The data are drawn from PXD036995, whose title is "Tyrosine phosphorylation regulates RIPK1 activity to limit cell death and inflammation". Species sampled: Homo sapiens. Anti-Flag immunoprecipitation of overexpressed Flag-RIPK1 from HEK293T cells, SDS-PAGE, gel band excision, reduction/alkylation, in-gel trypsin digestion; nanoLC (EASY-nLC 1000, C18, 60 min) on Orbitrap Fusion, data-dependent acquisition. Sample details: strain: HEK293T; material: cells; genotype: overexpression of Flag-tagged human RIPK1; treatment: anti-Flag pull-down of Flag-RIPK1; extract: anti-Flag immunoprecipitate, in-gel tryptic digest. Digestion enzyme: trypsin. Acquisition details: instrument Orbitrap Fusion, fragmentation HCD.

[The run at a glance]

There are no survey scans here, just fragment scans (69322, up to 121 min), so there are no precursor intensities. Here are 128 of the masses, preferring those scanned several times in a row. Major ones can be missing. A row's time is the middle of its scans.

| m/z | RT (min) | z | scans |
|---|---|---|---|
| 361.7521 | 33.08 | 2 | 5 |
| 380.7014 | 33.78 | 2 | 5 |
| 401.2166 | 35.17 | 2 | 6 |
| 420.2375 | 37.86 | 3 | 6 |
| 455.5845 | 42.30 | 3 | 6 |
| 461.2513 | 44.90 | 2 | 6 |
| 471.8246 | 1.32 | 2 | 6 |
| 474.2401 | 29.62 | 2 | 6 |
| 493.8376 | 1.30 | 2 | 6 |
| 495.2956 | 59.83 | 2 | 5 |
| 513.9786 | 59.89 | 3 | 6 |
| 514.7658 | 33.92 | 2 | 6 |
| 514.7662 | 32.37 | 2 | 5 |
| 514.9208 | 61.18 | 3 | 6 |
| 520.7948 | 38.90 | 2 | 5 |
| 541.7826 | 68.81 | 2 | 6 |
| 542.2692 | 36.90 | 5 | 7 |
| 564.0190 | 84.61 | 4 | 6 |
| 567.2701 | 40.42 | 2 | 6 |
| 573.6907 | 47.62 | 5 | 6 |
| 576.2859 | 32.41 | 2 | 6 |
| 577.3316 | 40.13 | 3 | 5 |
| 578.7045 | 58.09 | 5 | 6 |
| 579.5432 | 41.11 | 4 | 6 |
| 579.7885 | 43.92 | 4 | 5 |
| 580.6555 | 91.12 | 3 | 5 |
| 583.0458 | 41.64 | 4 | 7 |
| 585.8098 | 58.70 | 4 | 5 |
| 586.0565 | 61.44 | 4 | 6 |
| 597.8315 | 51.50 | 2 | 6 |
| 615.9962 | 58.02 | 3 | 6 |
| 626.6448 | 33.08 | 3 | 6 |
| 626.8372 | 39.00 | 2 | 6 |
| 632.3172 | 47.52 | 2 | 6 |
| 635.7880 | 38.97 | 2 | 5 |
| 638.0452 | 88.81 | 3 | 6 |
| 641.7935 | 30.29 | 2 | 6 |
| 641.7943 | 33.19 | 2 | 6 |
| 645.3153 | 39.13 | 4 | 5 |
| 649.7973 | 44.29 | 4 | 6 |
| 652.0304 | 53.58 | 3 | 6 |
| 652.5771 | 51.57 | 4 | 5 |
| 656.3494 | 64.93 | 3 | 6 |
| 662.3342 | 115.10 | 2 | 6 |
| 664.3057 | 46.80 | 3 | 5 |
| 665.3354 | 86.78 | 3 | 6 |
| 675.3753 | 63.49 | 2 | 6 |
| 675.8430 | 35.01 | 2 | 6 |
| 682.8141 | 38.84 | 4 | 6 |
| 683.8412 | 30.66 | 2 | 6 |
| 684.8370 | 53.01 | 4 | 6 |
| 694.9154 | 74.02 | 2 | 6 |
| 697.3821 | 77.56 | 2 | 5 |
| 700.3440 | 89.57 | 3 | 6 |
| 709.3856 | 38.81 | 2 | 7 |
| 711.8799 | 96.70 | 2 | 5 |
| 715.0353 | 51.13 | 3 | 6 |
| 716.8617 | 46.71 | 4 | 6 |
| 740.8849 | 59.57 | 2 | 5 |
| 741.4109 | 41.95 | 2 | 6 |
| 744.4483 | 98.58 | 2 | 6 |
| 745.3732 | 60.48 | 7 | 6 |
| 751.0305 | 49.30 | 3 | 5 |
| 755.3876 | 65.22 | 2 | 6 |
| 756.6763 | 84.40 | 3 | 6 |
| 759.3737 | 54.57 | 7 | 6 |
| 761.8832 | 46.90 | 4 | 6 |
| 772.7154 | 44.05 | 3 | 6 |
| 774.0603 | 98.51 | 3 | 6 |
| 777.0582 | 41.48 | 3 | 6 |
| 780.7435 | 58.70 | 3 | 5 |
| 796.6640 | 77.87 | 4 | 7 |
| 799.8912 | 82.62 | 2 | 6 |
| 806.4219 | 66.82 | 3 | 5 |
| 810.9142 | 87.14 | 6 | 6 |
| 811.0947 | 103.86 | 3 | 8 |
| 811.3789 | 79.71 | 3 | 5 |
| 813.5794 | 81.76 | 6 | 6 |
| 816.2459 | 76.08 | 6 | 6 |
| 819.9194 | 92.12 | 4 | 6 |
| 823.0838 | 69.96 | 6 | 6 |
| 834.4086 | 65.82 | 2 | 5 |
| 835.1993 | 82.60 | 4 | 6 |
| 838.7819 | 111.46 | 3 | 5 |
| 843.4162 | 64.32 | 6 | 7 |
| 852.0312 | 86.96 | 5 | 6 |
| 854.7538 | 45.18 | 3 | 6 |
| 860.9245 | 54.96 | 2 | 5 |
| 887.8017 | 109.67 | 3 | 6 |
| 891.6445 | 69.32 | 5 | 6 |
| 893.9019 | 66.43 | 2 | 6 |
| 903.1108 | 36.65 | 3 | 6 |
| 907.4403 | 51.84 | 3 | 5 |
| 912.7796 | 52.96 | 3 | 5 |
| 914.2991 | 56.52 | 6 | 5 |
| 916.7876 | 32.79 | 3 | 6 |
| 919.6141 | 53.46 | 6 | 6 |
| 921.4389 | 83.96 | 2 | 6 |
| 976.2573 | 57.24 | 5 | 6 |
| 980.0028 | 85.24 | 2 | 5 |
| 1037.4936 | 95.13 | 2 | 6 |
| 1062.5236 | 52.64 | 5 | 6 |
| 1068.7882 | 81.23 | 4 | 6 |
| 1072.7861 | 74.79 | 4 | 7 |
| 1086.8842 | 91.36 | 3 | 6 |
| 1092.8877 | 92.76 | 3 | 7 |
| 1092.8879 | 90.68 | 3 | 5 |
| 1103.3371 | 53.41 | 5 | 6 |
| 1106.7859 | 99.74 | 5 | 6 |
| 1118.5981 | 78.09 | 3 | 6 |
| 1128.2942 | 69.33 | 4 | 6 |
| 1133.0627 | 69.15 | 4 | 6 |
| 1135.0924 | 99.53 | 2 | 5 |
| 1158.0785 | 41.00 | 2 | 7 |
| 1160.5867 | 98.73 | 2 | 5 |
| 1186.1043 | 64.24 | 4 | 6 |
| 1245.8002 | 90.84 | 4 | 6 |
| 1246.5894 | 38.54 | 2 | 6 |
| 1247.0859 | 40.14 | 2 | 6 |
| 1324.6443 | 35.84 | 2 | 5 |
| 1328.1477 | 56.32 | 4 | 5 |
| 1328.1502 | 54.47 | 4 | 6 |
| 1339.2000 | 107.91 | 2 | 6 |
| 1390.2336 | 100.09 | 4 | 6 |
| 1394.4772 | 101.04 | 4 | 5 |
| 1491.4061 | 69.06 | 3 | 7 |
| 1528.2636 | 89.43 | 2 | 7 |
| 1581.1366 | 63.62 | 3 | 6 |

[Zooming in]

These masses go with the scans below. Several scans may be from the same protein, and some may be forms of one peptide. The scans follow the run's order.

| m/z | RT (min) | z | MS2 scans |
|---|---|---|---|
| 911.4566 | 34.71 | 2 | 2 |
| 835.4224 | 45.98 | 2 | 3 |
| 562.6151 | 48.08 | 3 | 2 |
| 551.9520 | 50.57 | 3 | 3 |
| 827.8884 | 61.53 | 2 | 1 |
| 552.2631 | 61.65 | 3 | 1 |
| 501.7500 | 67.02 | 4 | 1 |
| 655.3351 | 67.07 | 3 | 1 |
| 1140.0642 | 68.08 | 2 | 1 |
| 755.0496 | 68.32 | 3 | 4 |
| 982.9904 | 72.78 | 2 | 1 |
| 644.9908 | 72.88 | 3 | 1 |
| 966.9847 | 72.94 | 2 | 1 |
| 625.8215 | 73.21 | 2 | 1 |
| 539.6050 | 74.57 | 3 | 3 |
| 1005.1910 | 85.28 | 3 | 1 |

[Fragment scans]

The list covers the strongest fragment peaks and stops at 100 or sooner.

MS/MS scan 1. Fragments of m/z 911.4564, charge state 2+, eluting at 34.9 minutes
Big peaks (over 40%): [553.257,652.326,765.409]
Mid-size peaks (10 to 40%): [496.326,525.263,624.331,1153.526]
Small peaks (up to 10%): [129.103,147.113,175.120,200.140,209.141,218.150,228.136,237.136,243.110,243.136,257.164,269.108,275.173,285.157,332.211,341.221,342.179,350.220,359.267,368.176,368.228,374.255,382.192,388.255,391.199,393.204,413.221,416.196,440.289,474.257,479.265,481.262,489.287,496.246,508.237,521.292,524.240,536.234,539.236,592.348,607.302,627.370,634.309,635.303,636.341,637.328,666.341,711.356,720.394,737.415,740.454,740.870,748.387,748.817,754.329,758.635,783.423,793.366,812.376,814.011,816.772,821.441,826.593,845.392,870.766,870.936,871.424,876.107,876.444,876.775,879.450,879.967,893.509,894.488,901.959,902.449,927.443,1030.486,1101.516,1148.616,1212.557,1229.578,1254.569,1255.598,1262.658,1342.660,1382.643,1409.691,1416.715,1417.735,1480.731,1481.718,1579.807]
First choice: no reliable match

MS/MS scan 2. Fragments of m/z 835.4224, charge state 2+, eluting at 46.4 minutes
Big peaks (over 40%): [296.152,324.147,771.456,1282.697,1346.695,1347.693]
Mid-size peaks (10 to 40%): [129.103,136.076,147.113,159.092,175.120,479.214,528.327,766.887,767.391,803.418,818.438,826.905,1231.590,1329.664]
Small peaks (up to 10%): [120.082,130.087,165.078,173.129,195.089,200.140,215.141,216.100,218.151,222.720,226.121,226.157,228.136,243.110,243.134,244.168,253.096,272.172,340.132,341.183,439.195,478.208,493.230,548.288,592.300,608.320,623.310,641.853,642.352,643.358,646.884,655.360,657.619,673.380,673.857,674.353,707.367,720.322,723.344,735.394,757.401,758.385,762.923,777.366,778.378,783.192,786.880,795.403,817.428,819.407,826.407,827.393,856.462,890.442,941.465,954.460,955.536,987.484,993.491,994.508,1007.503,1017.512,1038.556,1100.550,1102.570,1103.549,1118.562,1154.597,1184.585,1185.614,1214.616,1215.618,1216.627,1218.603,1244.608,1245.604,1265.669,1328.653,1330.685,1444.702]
First choice: HWPFM[+15.9949]VVNDAGRPK
Confidence in the match: 99%
From: Heat shock cognate 71 kDa protein (HSPA8, P11142)
Peak identities:
- 147.113: y1
- 244.168: y2
- 528.327: y5
- 643.358: y6
- 757.401: y7
- 856.462: y8
- 955.536: y9
- 1102.570: y10
- 1346.695: y12
- 673.857: y12++
- 766.887: y13++
- 324.147: b2
- 129.103: y1-H2O
- 130.087: y1-NH3
- 226.157: y2-H2O
- 1282.697: y12-CH4SO
- 1329.664: y12-NH3
- 641.853: y12-CH4SO++
- 758.385: y13-NH3++
- 296.152: a2
- 803.418: prec-CH4SO++
- 826.407: prec-H2O++
- 826.905: prec-NH3++
- 120.082: imm(F)
- 159.092: imm(W)
- 642.352: y12-CH4SO++ iso1
- 674.353: y12++ iso1
- 767.391: y13++ iso1
- 1347.693: y12 iso1

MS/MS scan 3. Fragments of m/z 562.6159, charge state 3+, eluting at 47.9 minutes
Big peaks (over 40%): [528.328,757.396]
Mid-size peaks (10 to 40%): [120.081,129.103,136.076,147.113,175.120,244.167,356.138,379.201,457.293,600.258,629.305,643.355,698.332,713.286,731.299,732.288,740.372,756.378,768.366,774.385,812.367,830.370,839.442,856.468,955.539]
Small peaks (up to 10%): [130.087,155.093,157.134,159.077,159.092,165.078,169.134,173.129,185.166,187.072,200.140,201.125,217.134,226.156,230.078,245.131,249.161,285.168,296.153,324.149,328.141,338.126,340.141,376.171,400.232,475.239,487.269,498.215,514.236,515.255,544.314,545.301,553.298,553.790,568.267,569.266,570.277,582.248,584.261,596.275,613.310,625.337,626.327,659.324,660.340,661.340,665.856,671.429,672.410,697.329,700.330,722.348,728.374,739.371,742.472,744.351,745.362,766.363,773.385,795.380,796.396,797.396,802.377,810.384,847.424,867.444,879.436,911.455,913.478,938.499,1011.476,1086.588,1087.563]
Against scan 2, this peptide measures about 16.00 Da heavier. Shared peaks include scan 2's y1, y2, y5, y6, y7, y8 and y9.
First choice: HW[+31.9898]PFMVVNDAGRPK
Confidence in the match: 90%
From: Heat shock cognate 71 kDa protein (HSPA8, P11142)
Peak identities:
- 147.113: y1
- 244.167: y2
- 457.293: y4
- 528.328: y5
- 643.355: y6
- 757.396: y7
- 379.201: y7++
- 856.468: y8
- 955.539: y9
- 1086.588: y10
- 665.856: y12++
- 356.138: b2
- 600.258: b4
- 731.299: b5
- 830.370: b6
- 129.103: y1-H2O
- 130.087: y1-NH3
- 226.156: y2-H2O
- 625.337: y6-H2O
- 626.327: y6-NH3
- 740.372: y7-NH3
- 839.442: y8-NH3
- 938.499: y9-NH3
- 766.363: y13-NH3++
- 338.126: b2-H2O
- 582.248: b4-H2O
- 713.286: b5-H2O
- 812.367: b6-H2O
- 328.141: a2
- 802.377: a6
- 159.077: int(DA-CO)
- 187.072: int(DA)
- 217.134: int(PF-CO)
- 230.078: int(ND)
- 245.131: int(PF)
- 285.168: int(AGR)
- 376.171: int(PFM)
- 475.239: int(PFMV)
- 120.081: imm(F)
- 159.092: imm(W)

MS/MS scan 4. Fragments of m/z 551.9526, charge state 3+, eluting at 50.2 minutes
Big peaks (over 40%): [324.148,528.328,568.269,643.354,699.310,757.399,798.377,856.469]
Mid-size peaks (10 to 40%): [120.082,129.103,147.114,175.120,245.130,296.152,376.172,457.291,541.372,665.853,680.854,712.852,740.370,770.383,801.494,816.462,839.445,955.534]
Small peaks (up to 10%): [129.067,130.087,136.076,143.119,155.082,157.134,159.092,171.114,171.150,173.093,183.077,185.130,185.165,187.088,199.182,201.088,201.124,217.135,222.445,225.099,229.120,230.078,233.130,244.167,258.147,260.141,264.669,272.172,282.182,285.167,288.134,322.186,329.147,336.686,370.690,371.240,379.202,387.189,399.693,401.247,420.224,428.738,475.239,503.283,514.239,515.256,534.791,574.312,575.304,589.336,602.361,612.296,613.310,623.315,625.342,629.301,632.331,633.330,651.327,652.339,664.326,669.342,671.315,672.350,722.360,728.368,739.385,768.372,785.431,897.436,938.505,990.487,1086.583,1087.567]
Compared with scan 2, the neutral mass is about 15.99 Da lighter. Recurring here: scan 2's b2, y1, y2, y5, y6, y7, y8 and y9. Shifted by that mass, divided by the ion's charge: that scan's y10 to 1086.583, y12++ to 665.853.
First choice: HWPFMVVNDAGRPK
Confidence in the match: 99%
From: Heat shock cognate 71 kDa protein (HSPA8, P11142)
Peak identities:
- 147.114: y1
- 244.167: y2
- 457.291: y4
- 528.328: y5
- 264.669: y5++
- 643.354: y6
- 322.186: y6++
- 757.399: y7
- 379.202: y7++
- 856.469: y8
- 428.738: y8++
- 955.534: y9
- 1086.583: y10
- 665.853: y12++
- 324.148: b2
- 568.269: b4
- 699.310: b5
- 798.377: b6
- 399.693: b6++
- 129.103: y1-H2O
- 130.087: y1-NH3
- 625.342: y6-H2O
- 739.385: y7-H2O
- 740.370: y7-NH3
- 370.690: y7-NH3++
- 839.445: y8-NH3
- 420.224: y8-NH3++
- 938.505: y9-NH3
- 534.791: y10-H2O++
- 296.152: a2
- 671.315: a5
- 770.383: a6
- 129.067: int(AG)
- 217.135: int(PF-CO)
- 230.078: int(ND)
- 245.130: int(PF)
- 285.167: int(AGR)
- 329.147: int(VND)
- 376.172: int(PFM)
- 475.239: int(PFMV)
- 574.312: int(PFMVV)
- 120.082: imm(F)
- 159.092: imm(W)

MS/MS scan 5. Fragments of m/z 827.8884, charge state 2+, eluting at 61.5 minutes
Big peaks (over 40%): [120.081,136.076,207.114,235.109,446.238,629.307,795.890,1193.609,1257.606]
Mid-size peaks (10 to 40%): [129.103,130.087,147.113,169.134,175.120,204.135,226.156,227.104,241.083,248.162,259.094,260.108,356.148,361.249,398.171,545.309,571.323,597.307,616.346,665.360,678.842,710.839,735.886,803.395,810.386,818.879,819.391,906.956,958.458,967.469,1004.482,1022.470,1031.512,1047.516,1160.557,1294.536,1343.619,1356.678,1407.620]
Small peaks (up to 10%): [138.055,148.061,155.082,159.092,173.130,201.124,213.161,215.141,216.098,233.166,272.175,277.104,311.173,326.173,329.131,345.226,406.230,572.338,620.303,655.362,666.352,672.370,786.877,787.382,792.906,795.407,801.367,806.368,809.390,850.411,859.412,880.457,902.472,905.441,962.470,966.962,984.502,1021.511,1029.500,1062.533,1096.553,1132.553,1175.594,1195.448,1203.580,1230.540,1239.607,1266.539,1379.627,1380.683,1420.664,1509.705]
First choice: unidentified

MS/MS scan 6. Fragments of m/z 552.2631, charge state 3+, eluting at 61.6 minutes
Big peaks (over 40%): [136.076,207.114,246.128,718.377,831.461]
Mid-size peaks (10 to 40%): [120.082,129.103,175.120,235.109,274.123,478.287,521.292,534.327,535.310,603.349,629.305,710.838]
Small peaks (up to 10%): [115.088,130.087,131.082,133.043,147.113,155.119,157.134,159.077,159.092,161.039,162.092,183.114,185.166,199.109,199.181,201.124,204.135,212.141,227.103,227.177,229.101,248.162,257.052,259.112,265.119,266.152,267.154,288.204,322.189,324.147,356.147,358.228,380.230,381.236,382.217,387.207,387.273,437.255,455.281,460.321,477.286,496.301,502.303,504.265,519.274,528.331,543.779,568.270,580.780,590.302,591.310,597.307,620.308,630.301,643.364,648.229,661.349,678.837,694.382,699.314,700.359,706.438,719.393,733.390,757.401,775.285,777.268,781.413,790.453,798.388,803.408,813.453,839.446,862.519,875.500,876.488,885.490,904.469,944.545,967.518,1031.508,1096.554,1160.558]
First choice: SFYPEEVSSM[+15.9949]VLTK + a sodium ion in place of a proton (+21.982 Da) (site open)
Confidence in the match: 75%
From: Heat shock cognate 71 kDa protein (HSPA8, P11142), if the peptide is right
Peak identities:
- 147.113: y1
- 248.162: y2
- 460.321: y4
- 694.382: y6
- 781.413: y7
- 1031.508: y9
- 1160.558: y10
- 580.780: y10++
- 629.305: y11++
- 710.838: y12++
- 235.109: b2
- 775.285: b6
- 129.103: y1-H2O
- 130.087: y1-NH3
- 967.518: y9-CH4SO
- 1096.554: y10-CH4SO
- 597.307: y11-CH4SO++
- 620.308: y11-H2O++
- 678.837: y12-CH4SO++
- 207.114: a2
- 120.082: imm(F)
- 136.076: imm(Y)

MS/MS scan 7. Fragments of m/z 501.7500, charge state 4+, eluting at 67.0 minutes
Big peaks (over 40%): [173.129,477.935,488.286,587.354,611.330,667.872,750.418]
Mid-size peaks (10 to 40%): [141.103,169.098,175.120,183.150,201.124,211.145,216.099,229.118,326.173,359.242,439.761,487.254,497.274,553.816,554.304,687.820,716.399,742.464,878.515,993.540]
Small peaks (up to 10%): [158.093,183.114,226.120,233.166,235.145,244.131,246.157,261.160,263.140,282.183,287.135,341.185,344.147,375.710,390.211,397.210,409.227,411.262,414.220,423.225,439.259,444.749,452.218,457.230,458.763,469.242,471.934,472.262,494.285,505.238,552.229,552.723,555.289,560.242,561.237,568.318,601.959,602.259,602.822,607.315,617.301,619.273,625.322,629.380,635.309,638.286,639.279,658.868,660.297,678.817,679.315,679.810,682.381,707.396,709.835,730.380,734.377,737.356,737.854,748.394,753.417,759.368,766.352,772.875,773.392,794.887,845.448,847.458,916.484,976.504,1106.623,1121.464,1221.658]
First choice: no reliable match

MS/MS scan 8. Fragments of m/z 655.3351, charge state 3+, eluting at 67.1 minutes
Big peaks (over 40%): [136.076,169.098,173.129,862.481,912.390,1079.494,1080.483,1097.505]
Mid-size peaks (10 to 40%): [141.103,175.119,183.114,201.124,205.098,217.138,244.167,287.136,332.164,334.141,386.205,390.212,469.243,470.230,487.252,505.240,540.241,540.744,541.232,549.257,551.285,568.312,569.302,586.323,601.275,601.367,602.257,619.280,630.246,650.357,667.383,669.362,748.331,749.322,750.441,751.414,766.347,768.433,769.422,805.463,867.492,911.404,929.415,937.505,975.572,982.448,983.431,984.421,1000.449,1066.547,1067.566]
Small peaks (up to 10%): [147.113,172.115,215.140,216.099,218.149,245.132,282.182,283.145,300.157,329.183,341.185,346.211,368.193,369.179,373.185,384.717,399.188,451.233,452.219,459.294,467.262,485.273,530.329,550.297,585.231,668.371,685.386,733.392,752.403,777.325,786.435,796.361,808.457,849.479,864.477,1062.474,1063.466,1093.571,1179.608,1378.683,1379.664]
First choice: no confident match

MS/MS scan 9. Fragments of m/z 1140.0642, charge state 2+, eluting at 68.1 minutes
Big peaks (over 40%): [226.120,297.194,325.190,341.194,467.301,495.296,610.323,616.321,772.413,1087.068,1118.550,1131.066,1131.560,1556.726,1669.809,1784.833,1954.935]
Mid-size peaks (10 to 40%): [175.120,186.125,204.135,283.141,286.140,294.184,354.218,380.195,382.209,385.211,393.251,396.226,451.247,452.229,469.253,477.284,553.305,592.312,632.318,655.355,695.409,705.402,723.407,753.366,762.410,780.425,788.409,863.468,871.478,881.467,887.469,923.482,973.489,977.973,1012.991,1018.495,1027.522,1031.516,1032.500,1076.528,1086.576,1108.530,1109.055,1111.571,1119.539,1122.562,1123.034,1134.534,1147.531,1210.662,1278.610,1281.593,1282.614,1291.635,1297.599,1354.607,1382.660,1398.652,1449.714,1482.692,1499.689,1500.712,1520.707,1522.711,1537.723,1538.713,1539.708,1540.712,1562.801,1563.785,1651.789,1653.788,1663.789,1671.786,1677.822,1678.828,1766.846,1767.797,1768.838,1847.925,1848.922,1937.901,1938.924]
First choice: unknown

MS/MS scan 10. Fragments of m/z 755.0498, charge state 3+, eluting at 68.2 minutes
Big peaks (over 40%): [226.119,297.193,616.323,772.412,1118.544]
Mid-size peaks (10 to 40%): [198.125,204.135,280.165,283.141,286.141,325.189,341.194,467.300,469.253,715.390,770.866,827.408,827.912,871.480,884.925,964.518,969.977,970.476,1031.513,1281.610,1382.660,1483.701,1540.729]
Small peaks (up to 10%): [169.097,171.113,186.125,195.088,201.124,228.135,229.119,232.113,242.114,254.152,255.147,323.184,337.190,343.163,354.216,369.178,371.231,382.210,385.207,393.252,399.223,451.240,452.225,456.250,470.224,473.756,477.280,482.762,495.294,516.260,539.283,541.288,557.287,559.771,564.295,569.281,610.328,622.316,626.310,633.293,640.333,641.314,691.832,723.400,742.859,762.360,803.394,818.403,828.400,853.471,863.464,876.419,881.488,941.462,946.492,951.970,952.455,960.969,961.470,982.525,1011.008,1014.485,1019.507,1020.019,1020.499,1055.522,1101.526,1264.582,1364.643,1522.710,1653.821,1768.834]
First choice: GPAVGIDLGTTYSC[+57.0215]VGVFQHGK
Confidence in the match: 99%
From: Heat shock cognate 71 kDa protein (HSPA8, P11142)
Peak identities:
- 204.135: y2
- 341.194: y3
- 469.253: y4
- 616.323: y5
- 715.390: y6
- 772.412: y7
- 871.480: y8
- 1031.513: y9
- 516.260: y9++
- 1118.544: y10
- 559.771: y10++
- 1281.610: y11
- 641.314: y11++
- 1382.660: y12
- 691.832: y12++
- 1483.701: y13
- 1540.729: y14
- 770.866: y14++
- 1653.821: y15
- 827.408: y15++
- 1768.834: y16
- 884.925: y16++
- 941.462: y17++
- 969.977: y18++
- 1019.507: y19++
- 226.119: b3
- 325.189: b4
- 382.210: b5
- 495.294: b6
- 610.328: b7
- 723.400: b8
- 982.525: b11
- 186.125: y2-H2O
- 323.184: y3-H2O
- 451.240: y4-H2O
- 452.225: y4-NH3
- 1014.485: y9-NH3
- 1101.526: y10-NH3
- 1264.582: y11-NH3
- 1364.643: y12-H2O
- 1522.710: y14-H2O
- 762.360: y14-NH3++
- 818.403: y15-H2O++
- 876.419: y16-NH3++
- 960.969: y18-H2O++
- 961.470: y18-NH3++
- 1011.008: y19-NH3++
- 477.280: b6-H2O
- 863.464: b10-H2O
- 964.518: b11-H2O
- 198.125: a3
- 297.193: a4
- 354.216: a5
- 467.300: a6
- 169.097: int(PA)
- 171.113: int(AV)
- 195.088: int(HG)
- 201.124: int(ID-CO)
- 228.135: int(AVG)
- 229.119: int(ID)
- 286.141: int(GID)
- 385.207: int(VGID)
- 399.223: int(GIDL)
- 827.912: y15++ iso1
- 970.476: y18++ iso1

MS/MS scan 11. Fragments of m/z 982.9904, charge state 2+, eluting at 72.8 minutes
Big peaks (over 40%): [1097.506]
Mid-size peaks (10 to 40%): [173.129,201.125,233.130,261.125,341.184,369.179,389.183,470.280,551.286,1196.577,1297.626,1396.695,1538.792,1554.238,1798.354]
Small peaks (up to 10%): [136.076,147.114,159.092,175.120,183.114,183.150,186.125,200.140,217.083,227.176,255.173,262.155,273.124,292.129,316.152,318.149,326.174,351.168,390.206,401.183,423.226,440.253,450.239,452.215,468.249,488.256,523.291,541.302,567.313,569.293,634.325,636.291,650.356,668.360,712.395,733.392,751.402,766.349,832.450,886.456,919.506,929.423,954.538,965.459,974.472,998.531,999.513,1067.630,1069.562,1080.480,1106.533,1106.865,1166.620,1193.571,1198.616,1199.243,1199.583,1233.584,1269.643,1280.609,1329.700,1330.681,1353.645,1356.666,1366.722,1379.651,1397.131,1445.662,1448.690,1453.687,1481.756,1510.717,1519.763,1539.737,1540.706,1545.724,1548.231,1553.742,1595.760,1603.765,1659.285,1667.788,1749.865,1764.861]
First choice: TVTN[-17.0265]AVVTVPAYFNDSQR
Confidence in the match: 70%
From: Heat shock cognate 71 kDa protein (HSPA8, P11142), if the peptide is right
Peak identities:
- 175.120: y1
- 390.206: y3
- 766.349: y6
- 929.423: y7
- 1097.506: y9
- 1196.577: y10
- 1297.626: y11
- 1396.695: y12
- 1764.861: y16
- 201.125: b2
- 569.293: b6
- 668.360: b7
- 1080.480: y9-NH3
- 1280.609: y11-NH3
- 1379.651: y12-NH3
- 183.114: b2-H2O
- 452.215: b5-H2O
- 551.286: b6-H2O
- 650.356: b7-H2O
- 751.402: b8-H2O
- 173.129: a2
- 541.302: a6
- 974.472: prec-NH3++
- 369.179: int(VTN[-17.0265]A)
- 136.076: imm(Y)

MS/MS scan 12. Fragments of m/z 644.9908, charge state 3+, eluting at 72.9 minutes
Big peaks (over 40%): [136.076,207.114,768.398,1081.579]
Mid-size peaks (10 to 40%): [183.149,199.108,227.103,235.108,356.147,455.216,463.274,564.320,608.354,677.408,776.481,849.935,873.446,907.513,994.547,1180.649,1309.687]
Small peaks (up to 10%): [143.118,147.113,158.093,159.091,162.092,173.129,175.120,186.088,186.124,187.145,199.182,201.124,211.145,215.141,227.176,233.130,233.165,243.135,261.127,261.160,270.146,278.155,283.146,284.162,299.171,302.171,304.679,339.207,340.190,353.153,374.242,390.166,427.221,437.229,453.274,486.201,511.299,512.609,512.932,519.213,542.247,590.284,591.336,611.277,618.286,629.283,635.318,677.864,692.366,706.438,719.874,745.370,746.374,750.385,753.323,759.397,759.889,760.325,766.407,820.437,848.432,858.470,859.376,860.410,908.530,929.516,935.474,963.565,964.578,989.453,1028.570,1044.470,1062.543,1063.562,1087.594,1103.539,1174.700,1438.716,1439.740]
First choice: SFYPEEVSSMVLTK[+57.0215]MK
Confidence in the match: 90%
From: Heat shock cognate 71 kDa protein (HSPA8, P11142)
Peak identities:
- 147.113: y1
- 278.155: y2
- 463.274: y3
- 564.320: y4
- 677.408: y5
- 339.207: y5++
- 776.481: y6
- 907.513: y7
- 994.547: y8
- 1081.579: y9
- 1180.649: y10
- 1309.687: y11
- 1438.716: y12
- 719.874: y12++
- 768.398: y13++
- 849.935: y14++
- 235.108: b2
- 753.323: b6
- 261.127: y2-NH3
- 1063.562: y9-H2O
- 759.397: y13-H2O++
- 759.889: y13-NH3++
- 207.114: a2
- 187.145: int(LT-CO)
- 199.108: int(PE-CO)
- 215.141: int(LT)
- 227.103: int(PE)
- 356.147: int(PEE)
- 390.166: int(YPE)
- 455.216: int(PEEV)
- 519.213: int(YPEE)
- 542.247: int(PEEVS)
- 629.283: int(PEEVSS)
- 136.076: imm(Y)

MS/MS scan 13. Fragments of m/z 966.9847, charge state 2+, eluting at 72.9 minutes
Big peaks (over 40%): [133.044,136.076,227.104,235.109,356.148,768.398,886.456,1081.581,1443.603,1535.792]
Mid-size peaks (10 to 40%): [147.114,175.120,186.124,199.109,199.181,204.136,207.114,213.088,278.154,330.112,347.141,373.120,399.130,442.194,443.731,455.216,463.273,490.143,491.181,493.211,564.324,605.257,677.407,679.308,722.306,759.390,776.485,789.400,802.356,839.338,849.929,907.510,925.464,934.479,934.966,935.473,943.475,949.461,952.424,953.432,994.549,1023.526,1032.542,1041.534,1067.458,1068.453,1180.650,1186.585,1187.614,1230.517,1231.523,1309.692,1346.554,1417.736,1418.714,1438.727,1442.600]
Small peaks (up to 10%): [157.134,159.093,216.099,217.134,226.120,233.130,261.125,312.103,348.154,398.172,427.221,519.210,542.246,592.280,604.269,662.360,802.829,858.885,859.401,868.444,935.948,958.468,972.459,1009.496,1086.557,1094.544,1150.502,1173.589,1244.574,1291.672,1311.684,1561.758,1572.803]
Same neutral mass as scan 12, at another charge and at about the same time. Shared peaks include that scan's y7, y8, y9, y10, y11, y12, y13++ and y14++.
First choice: SFYPEEVSSMVLTK[+57.0215]MK
Confidence in the match: 85%
From: Heat shock cognate 71 kDa protein (HSPA8, P11142)
Peak identities:
- 147.114: y1
- 278.154: y2
- 463.273: y3
- 564.324: y4
- 677.407: y5
- 907.510: y7
- 994.549: y8
- 1081.581: y9
- 1180.650: y10
- 1309.692: y11
- 1438.727: y12
- 1535.792: y13
- 768.398: y13++
- 849.929: y14++
- 235.109: b2
- 398.172: b3
- 261.125: y2-NH3
- 1291.672: y11-H2O
- 759.390: y13-H2O++
- 207.114: a2
- 958.468: prec-NH3++
- 356.148: int(PEE)
- 455.216: int(PEEV)
- 519.210: int(YPEE)
- 542.246: int(PEEVS)
- 136.076: imm(Y)

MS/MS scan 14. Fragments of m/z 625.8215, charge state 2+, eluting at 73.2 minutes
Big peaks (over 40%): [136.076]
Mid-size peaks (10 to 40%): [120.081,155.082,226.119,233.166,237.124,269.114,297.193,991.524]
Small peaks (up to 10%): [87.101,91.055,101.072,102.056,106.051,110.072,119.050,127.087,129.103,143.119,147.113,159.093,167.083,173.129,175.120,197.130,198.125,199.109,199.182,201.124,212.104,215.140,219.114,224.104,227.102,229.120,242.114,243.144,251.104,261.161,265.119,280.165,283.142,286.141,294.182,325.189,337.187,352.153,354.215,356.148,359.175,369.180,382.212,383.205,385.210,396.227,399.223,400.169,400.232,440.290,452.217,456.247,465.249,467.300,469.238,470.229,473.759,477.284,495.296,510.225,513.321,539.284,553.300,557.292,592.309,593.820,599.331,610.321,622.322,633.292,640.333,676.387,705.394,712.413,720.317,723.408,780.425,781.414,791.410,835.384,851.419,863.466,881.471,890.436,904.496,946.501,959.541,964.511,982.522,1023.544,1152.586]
Compared with scan 10, this peptide measures about 1012.50 Da lighter. The peaks in common include that scan's b3, b4, b5, b6, b7, b8 and b11. Moved by the same mass: scan 10's y11 to 269.114 (y2 here).
First choice: GPAVGIDLGTTYS
Confidence in the match: 99%
From: Heat shock cognate 71 kDa protein (HSPA8, P11142)
Peak identities:
- 106.051: y1
- 269.114: y2
- 155.082: b2
- 226.119: b3
- 325.189: b4
- 382.212: b5
- 495.296: b6
- 610.321: b7
- 723.408: b8
- 780.425: b9
- 881.471: b10
- 982.522: b11
- 251.104: y2-H2O
- 352.153: y3-H2O
- 510.225: y5-H2O
- 851.419: y8-H2O
- 477.284: b6-H2O
- 592.309: b7-H2O
- 705.394: b8-H2O
- 863.466: b10-H2O
- 964.511: b11-H2O
- 127.087: a2
- 198.125: a3
- 297.193: a4
- 354.215: a5
- 467.300: a6
- 201.124: int(ID-CO)
- 229.120: int(ID)
- 237.124: int(TY-CO)
- 265.119: int(TY)
- 286.141: int(GID)
- 385.210: int(VGID)
- 399.223: int(GIDL)
- 553.300: int(PAVGID)
- 136.076: imm(Y)

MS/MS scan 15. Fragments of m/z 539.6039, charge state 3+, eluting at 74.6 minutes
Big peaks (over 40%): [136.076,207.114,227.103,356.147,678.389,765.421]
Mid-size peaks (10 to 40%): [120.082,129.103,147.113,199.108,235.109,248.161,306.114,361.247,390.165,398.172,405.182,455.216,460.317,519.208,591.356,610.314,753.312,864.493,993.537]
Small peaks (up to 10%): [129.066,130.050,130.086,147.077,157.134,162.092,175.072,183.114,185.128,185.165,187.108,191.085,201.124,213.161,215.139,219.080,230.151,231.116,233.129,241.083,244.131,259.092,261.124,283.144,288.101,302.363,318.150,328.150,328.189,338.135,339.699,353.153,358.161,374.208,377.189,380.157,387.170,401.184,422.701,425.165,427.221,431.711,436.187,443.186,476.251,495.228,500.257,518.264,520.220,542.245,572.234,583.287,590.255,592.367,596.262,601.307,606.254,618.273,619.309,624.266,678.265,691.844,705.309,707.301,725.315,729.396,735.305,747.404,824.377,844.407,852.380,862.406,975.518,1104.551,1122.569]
Against scan 12, this peptide measures about 316.16 Da lighter. Recurring here: scan 12's b2, b6 and y1. Shifted by that mass: scan 12's y4 to 248.161 (y2 here), y5 to 361.247 (y3 here), y6 to 460.317 (y4 here), y7 to 591.356 (y5 here), y8 to 678.389 (y6 here).
First choice: SFYPEEVSSMVLTK
Confidence in the match: 99%
From: Heat shock cognate 71 kDa protein (HSPA8, P11142)
Peak identities:
- 147.113: y1
- 248.161: y2
- 361.247: y3
- 460.317: y4
- 591.356: y5
- 678.389: y6
- 339.699: y6++
- 765.421: y7
- 864.493: y8
- 993.537: y9
- 1122.569: y10
- 610.314: y11++
- 691.844: y12++
- 235.109: b2
- 398.172: b3
- 495.228: b4
- 624.266: b5
- 753.312: b6
- 852.380: b7
- 129.103: y1-H2O
- 130.086: y1-NH3
- 230.151: y2-H2O
- 747.404: y7-H2O
- 374.208: y7-H2O++
- 975.518: y9-H2O
- 1104.551: y10-H2O
- 601.307: y11-H2O++
- 380.157: b3-H2O
- 606.254: b5-H2O
- 735.305: b6-H2O
- 207.114: a2
- 725.315: a6
- 147.077: int(SS-CO)
- 175.072: int(SS)
- 185.165: int(VL-CO)
- 187.108: int(VS)
- 191.085: int(SM-CO)
- 199.108: int(PE-CO)
- 213.161: int(VL)
- 215.139: int(LT)
- 219.080: int(SM)
- 227.103: int(PE)
- 231.116: int(MV)
- 233.129: int(YP-CO)
- 241.083: int(EE-H2O)
- 259.092: int(EE)
- 261.124: int(YP)
- 288.101: int(SSM-H2O)
- 306.114: int(SSM)
- 318.150: int(SMV)
- 338.135: int(PEE-H2O)
- 356.147: int(PEE)
- 358.161: int(EEV)
- 390.165: int(YPE)
- 405.182: int(VSSM)
- 455.216: int(PEEV)
- 519.208: int(YPEE)
- 542.245: int(PEEVS)
- 120.082: imm(F)
- 136.076: imm(Y)

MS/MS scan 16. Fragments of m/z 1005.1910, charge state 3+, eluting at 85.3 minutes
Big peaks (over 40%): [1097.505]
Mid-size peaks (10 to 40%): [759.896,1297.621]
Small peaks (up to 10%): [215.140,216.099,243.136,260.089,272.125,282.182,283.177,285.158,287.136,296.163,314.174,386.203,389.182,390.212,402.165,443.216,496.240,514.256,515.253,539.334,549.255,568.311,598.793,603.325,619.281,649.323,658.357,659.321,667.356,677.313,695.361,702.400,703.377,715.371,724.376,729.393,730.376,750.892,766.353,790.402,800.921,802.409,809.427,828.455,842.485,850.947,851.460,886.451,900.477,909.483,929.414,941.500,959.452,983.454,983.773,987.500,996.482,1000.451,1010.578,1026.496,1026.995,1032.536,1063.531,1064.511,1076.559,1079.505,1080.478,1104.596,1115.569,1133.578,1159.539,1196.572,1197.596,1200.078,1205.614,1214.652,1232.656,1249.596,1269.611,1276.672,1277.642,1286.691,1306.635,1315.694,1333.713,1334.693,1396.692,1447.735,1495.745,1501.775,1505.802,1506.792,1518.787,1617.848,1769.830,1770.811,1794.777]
First choice: EIAEAYLGK[+57.0215]TVTNAVVTVPAYFNDSQR
Confidence in the match: 70%
From: Heat shock cognate 71 kDa protein (HSPA8, P11142), if the peptide is right
Peak identities:
- 390.212: y3
- 619.281: y5
- 766.353: y6
- 929.414: y7
- 1000.451: y8
- 1097.505: y9
- 549.255: y9++
- 1196.572: y10
- 598.793: y10++
- 1297.621: y11
- 649.323: y11++
- 1396.692: y12
- 1495.745: y13
- 243.136: b2
- 314.174: b3
- 443.216: b4
- 514.256: b5
- 677.313: b6
- 790.402: b7
- 1032.536: b9
- 1133.578: b10
- 1232.656: b11
- 1333.713: b12
- 667.356: b12++
- 1447.735: b13
- 724.376: b13++
- 1518.787: b14
- 759.896: b14++
- 1617.848: b15
- 809.427: b15++
- 909.483: b17++
- 1079.505: y9-H2O
- 1080.478: y9-NH3
- 1277.642: y23-NH3++
- 296.163: b3-H2O
- 496.240: b5-H2O
- 1115.569: b10-H2O
- 1214.652: b11-H2O
- 1315.694: b12-H2O
- 658.357: b12-H2O++
- 715.371: b13-H2O++
- 1501.775: b14-NH3
- 750.892: b14-H2O++
- 800.921: b15-NH3++
- 900.477: b17-H2O++
- 215.140: a2
- 216.099: int(TN)
- 272.125: int(AEA)
- 285.158: int(NAV)
- 287.136: int(TNA)
- 386.203: int(VTNA)

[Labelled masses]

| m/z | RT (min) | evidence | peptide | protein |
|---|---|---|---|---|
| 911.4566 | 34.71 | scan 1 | unknown | - |
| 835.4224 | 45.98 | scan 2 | HWPFM[+15.9949]VVNDAGRPK | HSPA8 |
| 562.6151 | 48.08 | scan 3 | HW[+31.9898]PFMVVNDAGRPK | HSPA8 |
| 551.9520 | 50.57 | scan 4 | HWPFMVVNDAGRPK | HSPA8 |
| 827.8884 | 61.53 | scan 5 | unknown | - |
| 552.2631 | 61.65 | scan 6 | SFYPEEVSSM[+15.9949]VLTK, carrying a sodium ion in place of a proton (+21.982 Da) at an undetermined site (uncertain) | HSPA8, if the peptide is right |
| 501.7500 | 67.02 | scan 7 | unknown | - |
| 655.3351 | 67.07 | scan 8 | unknown | - |
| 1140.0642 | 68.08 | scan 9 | unknown | - |
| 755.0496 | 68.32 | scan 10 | GPAVGIDLGTTYSC[+57.0215]VGVFQHGK | HSPA8 |
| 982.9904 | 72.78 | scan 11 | TVTN[-17.0265]AVVTVPAYFNDSQR (uncertain) | HSPA8, if the peptide is right |
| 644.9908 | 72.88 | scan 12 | SFYPEEVSSMVLTK[+57.0215]MK | HSPA8 |
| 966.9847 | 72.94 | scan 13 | SFYPEEVSSMVLTK[+57.0215]MK | HSPA8 |
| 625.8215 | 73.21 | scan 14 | GPAVGIDLGTTYS | HSPA8 |
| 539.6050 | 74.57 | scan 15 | SFYPEEVSSMVLTK | HSPA8 |
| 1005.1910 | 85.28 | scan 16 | EIAEAYLGK[+57.0215]TVTNAVVTVPAYFNDSQR (uncertain) | HSPA8, if the peptide is right |

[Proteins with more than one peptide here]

- Scans 2, 3, 4, 10, 12, 13, 14 and 15: 5 peptides of Heat shock cognate 71 kDa protein (HSPA8, P11142). These scans cover residues 4-25, 89-102 and 113-128 of its 646 residues. Scans 6, 11 and 16 may belong here too.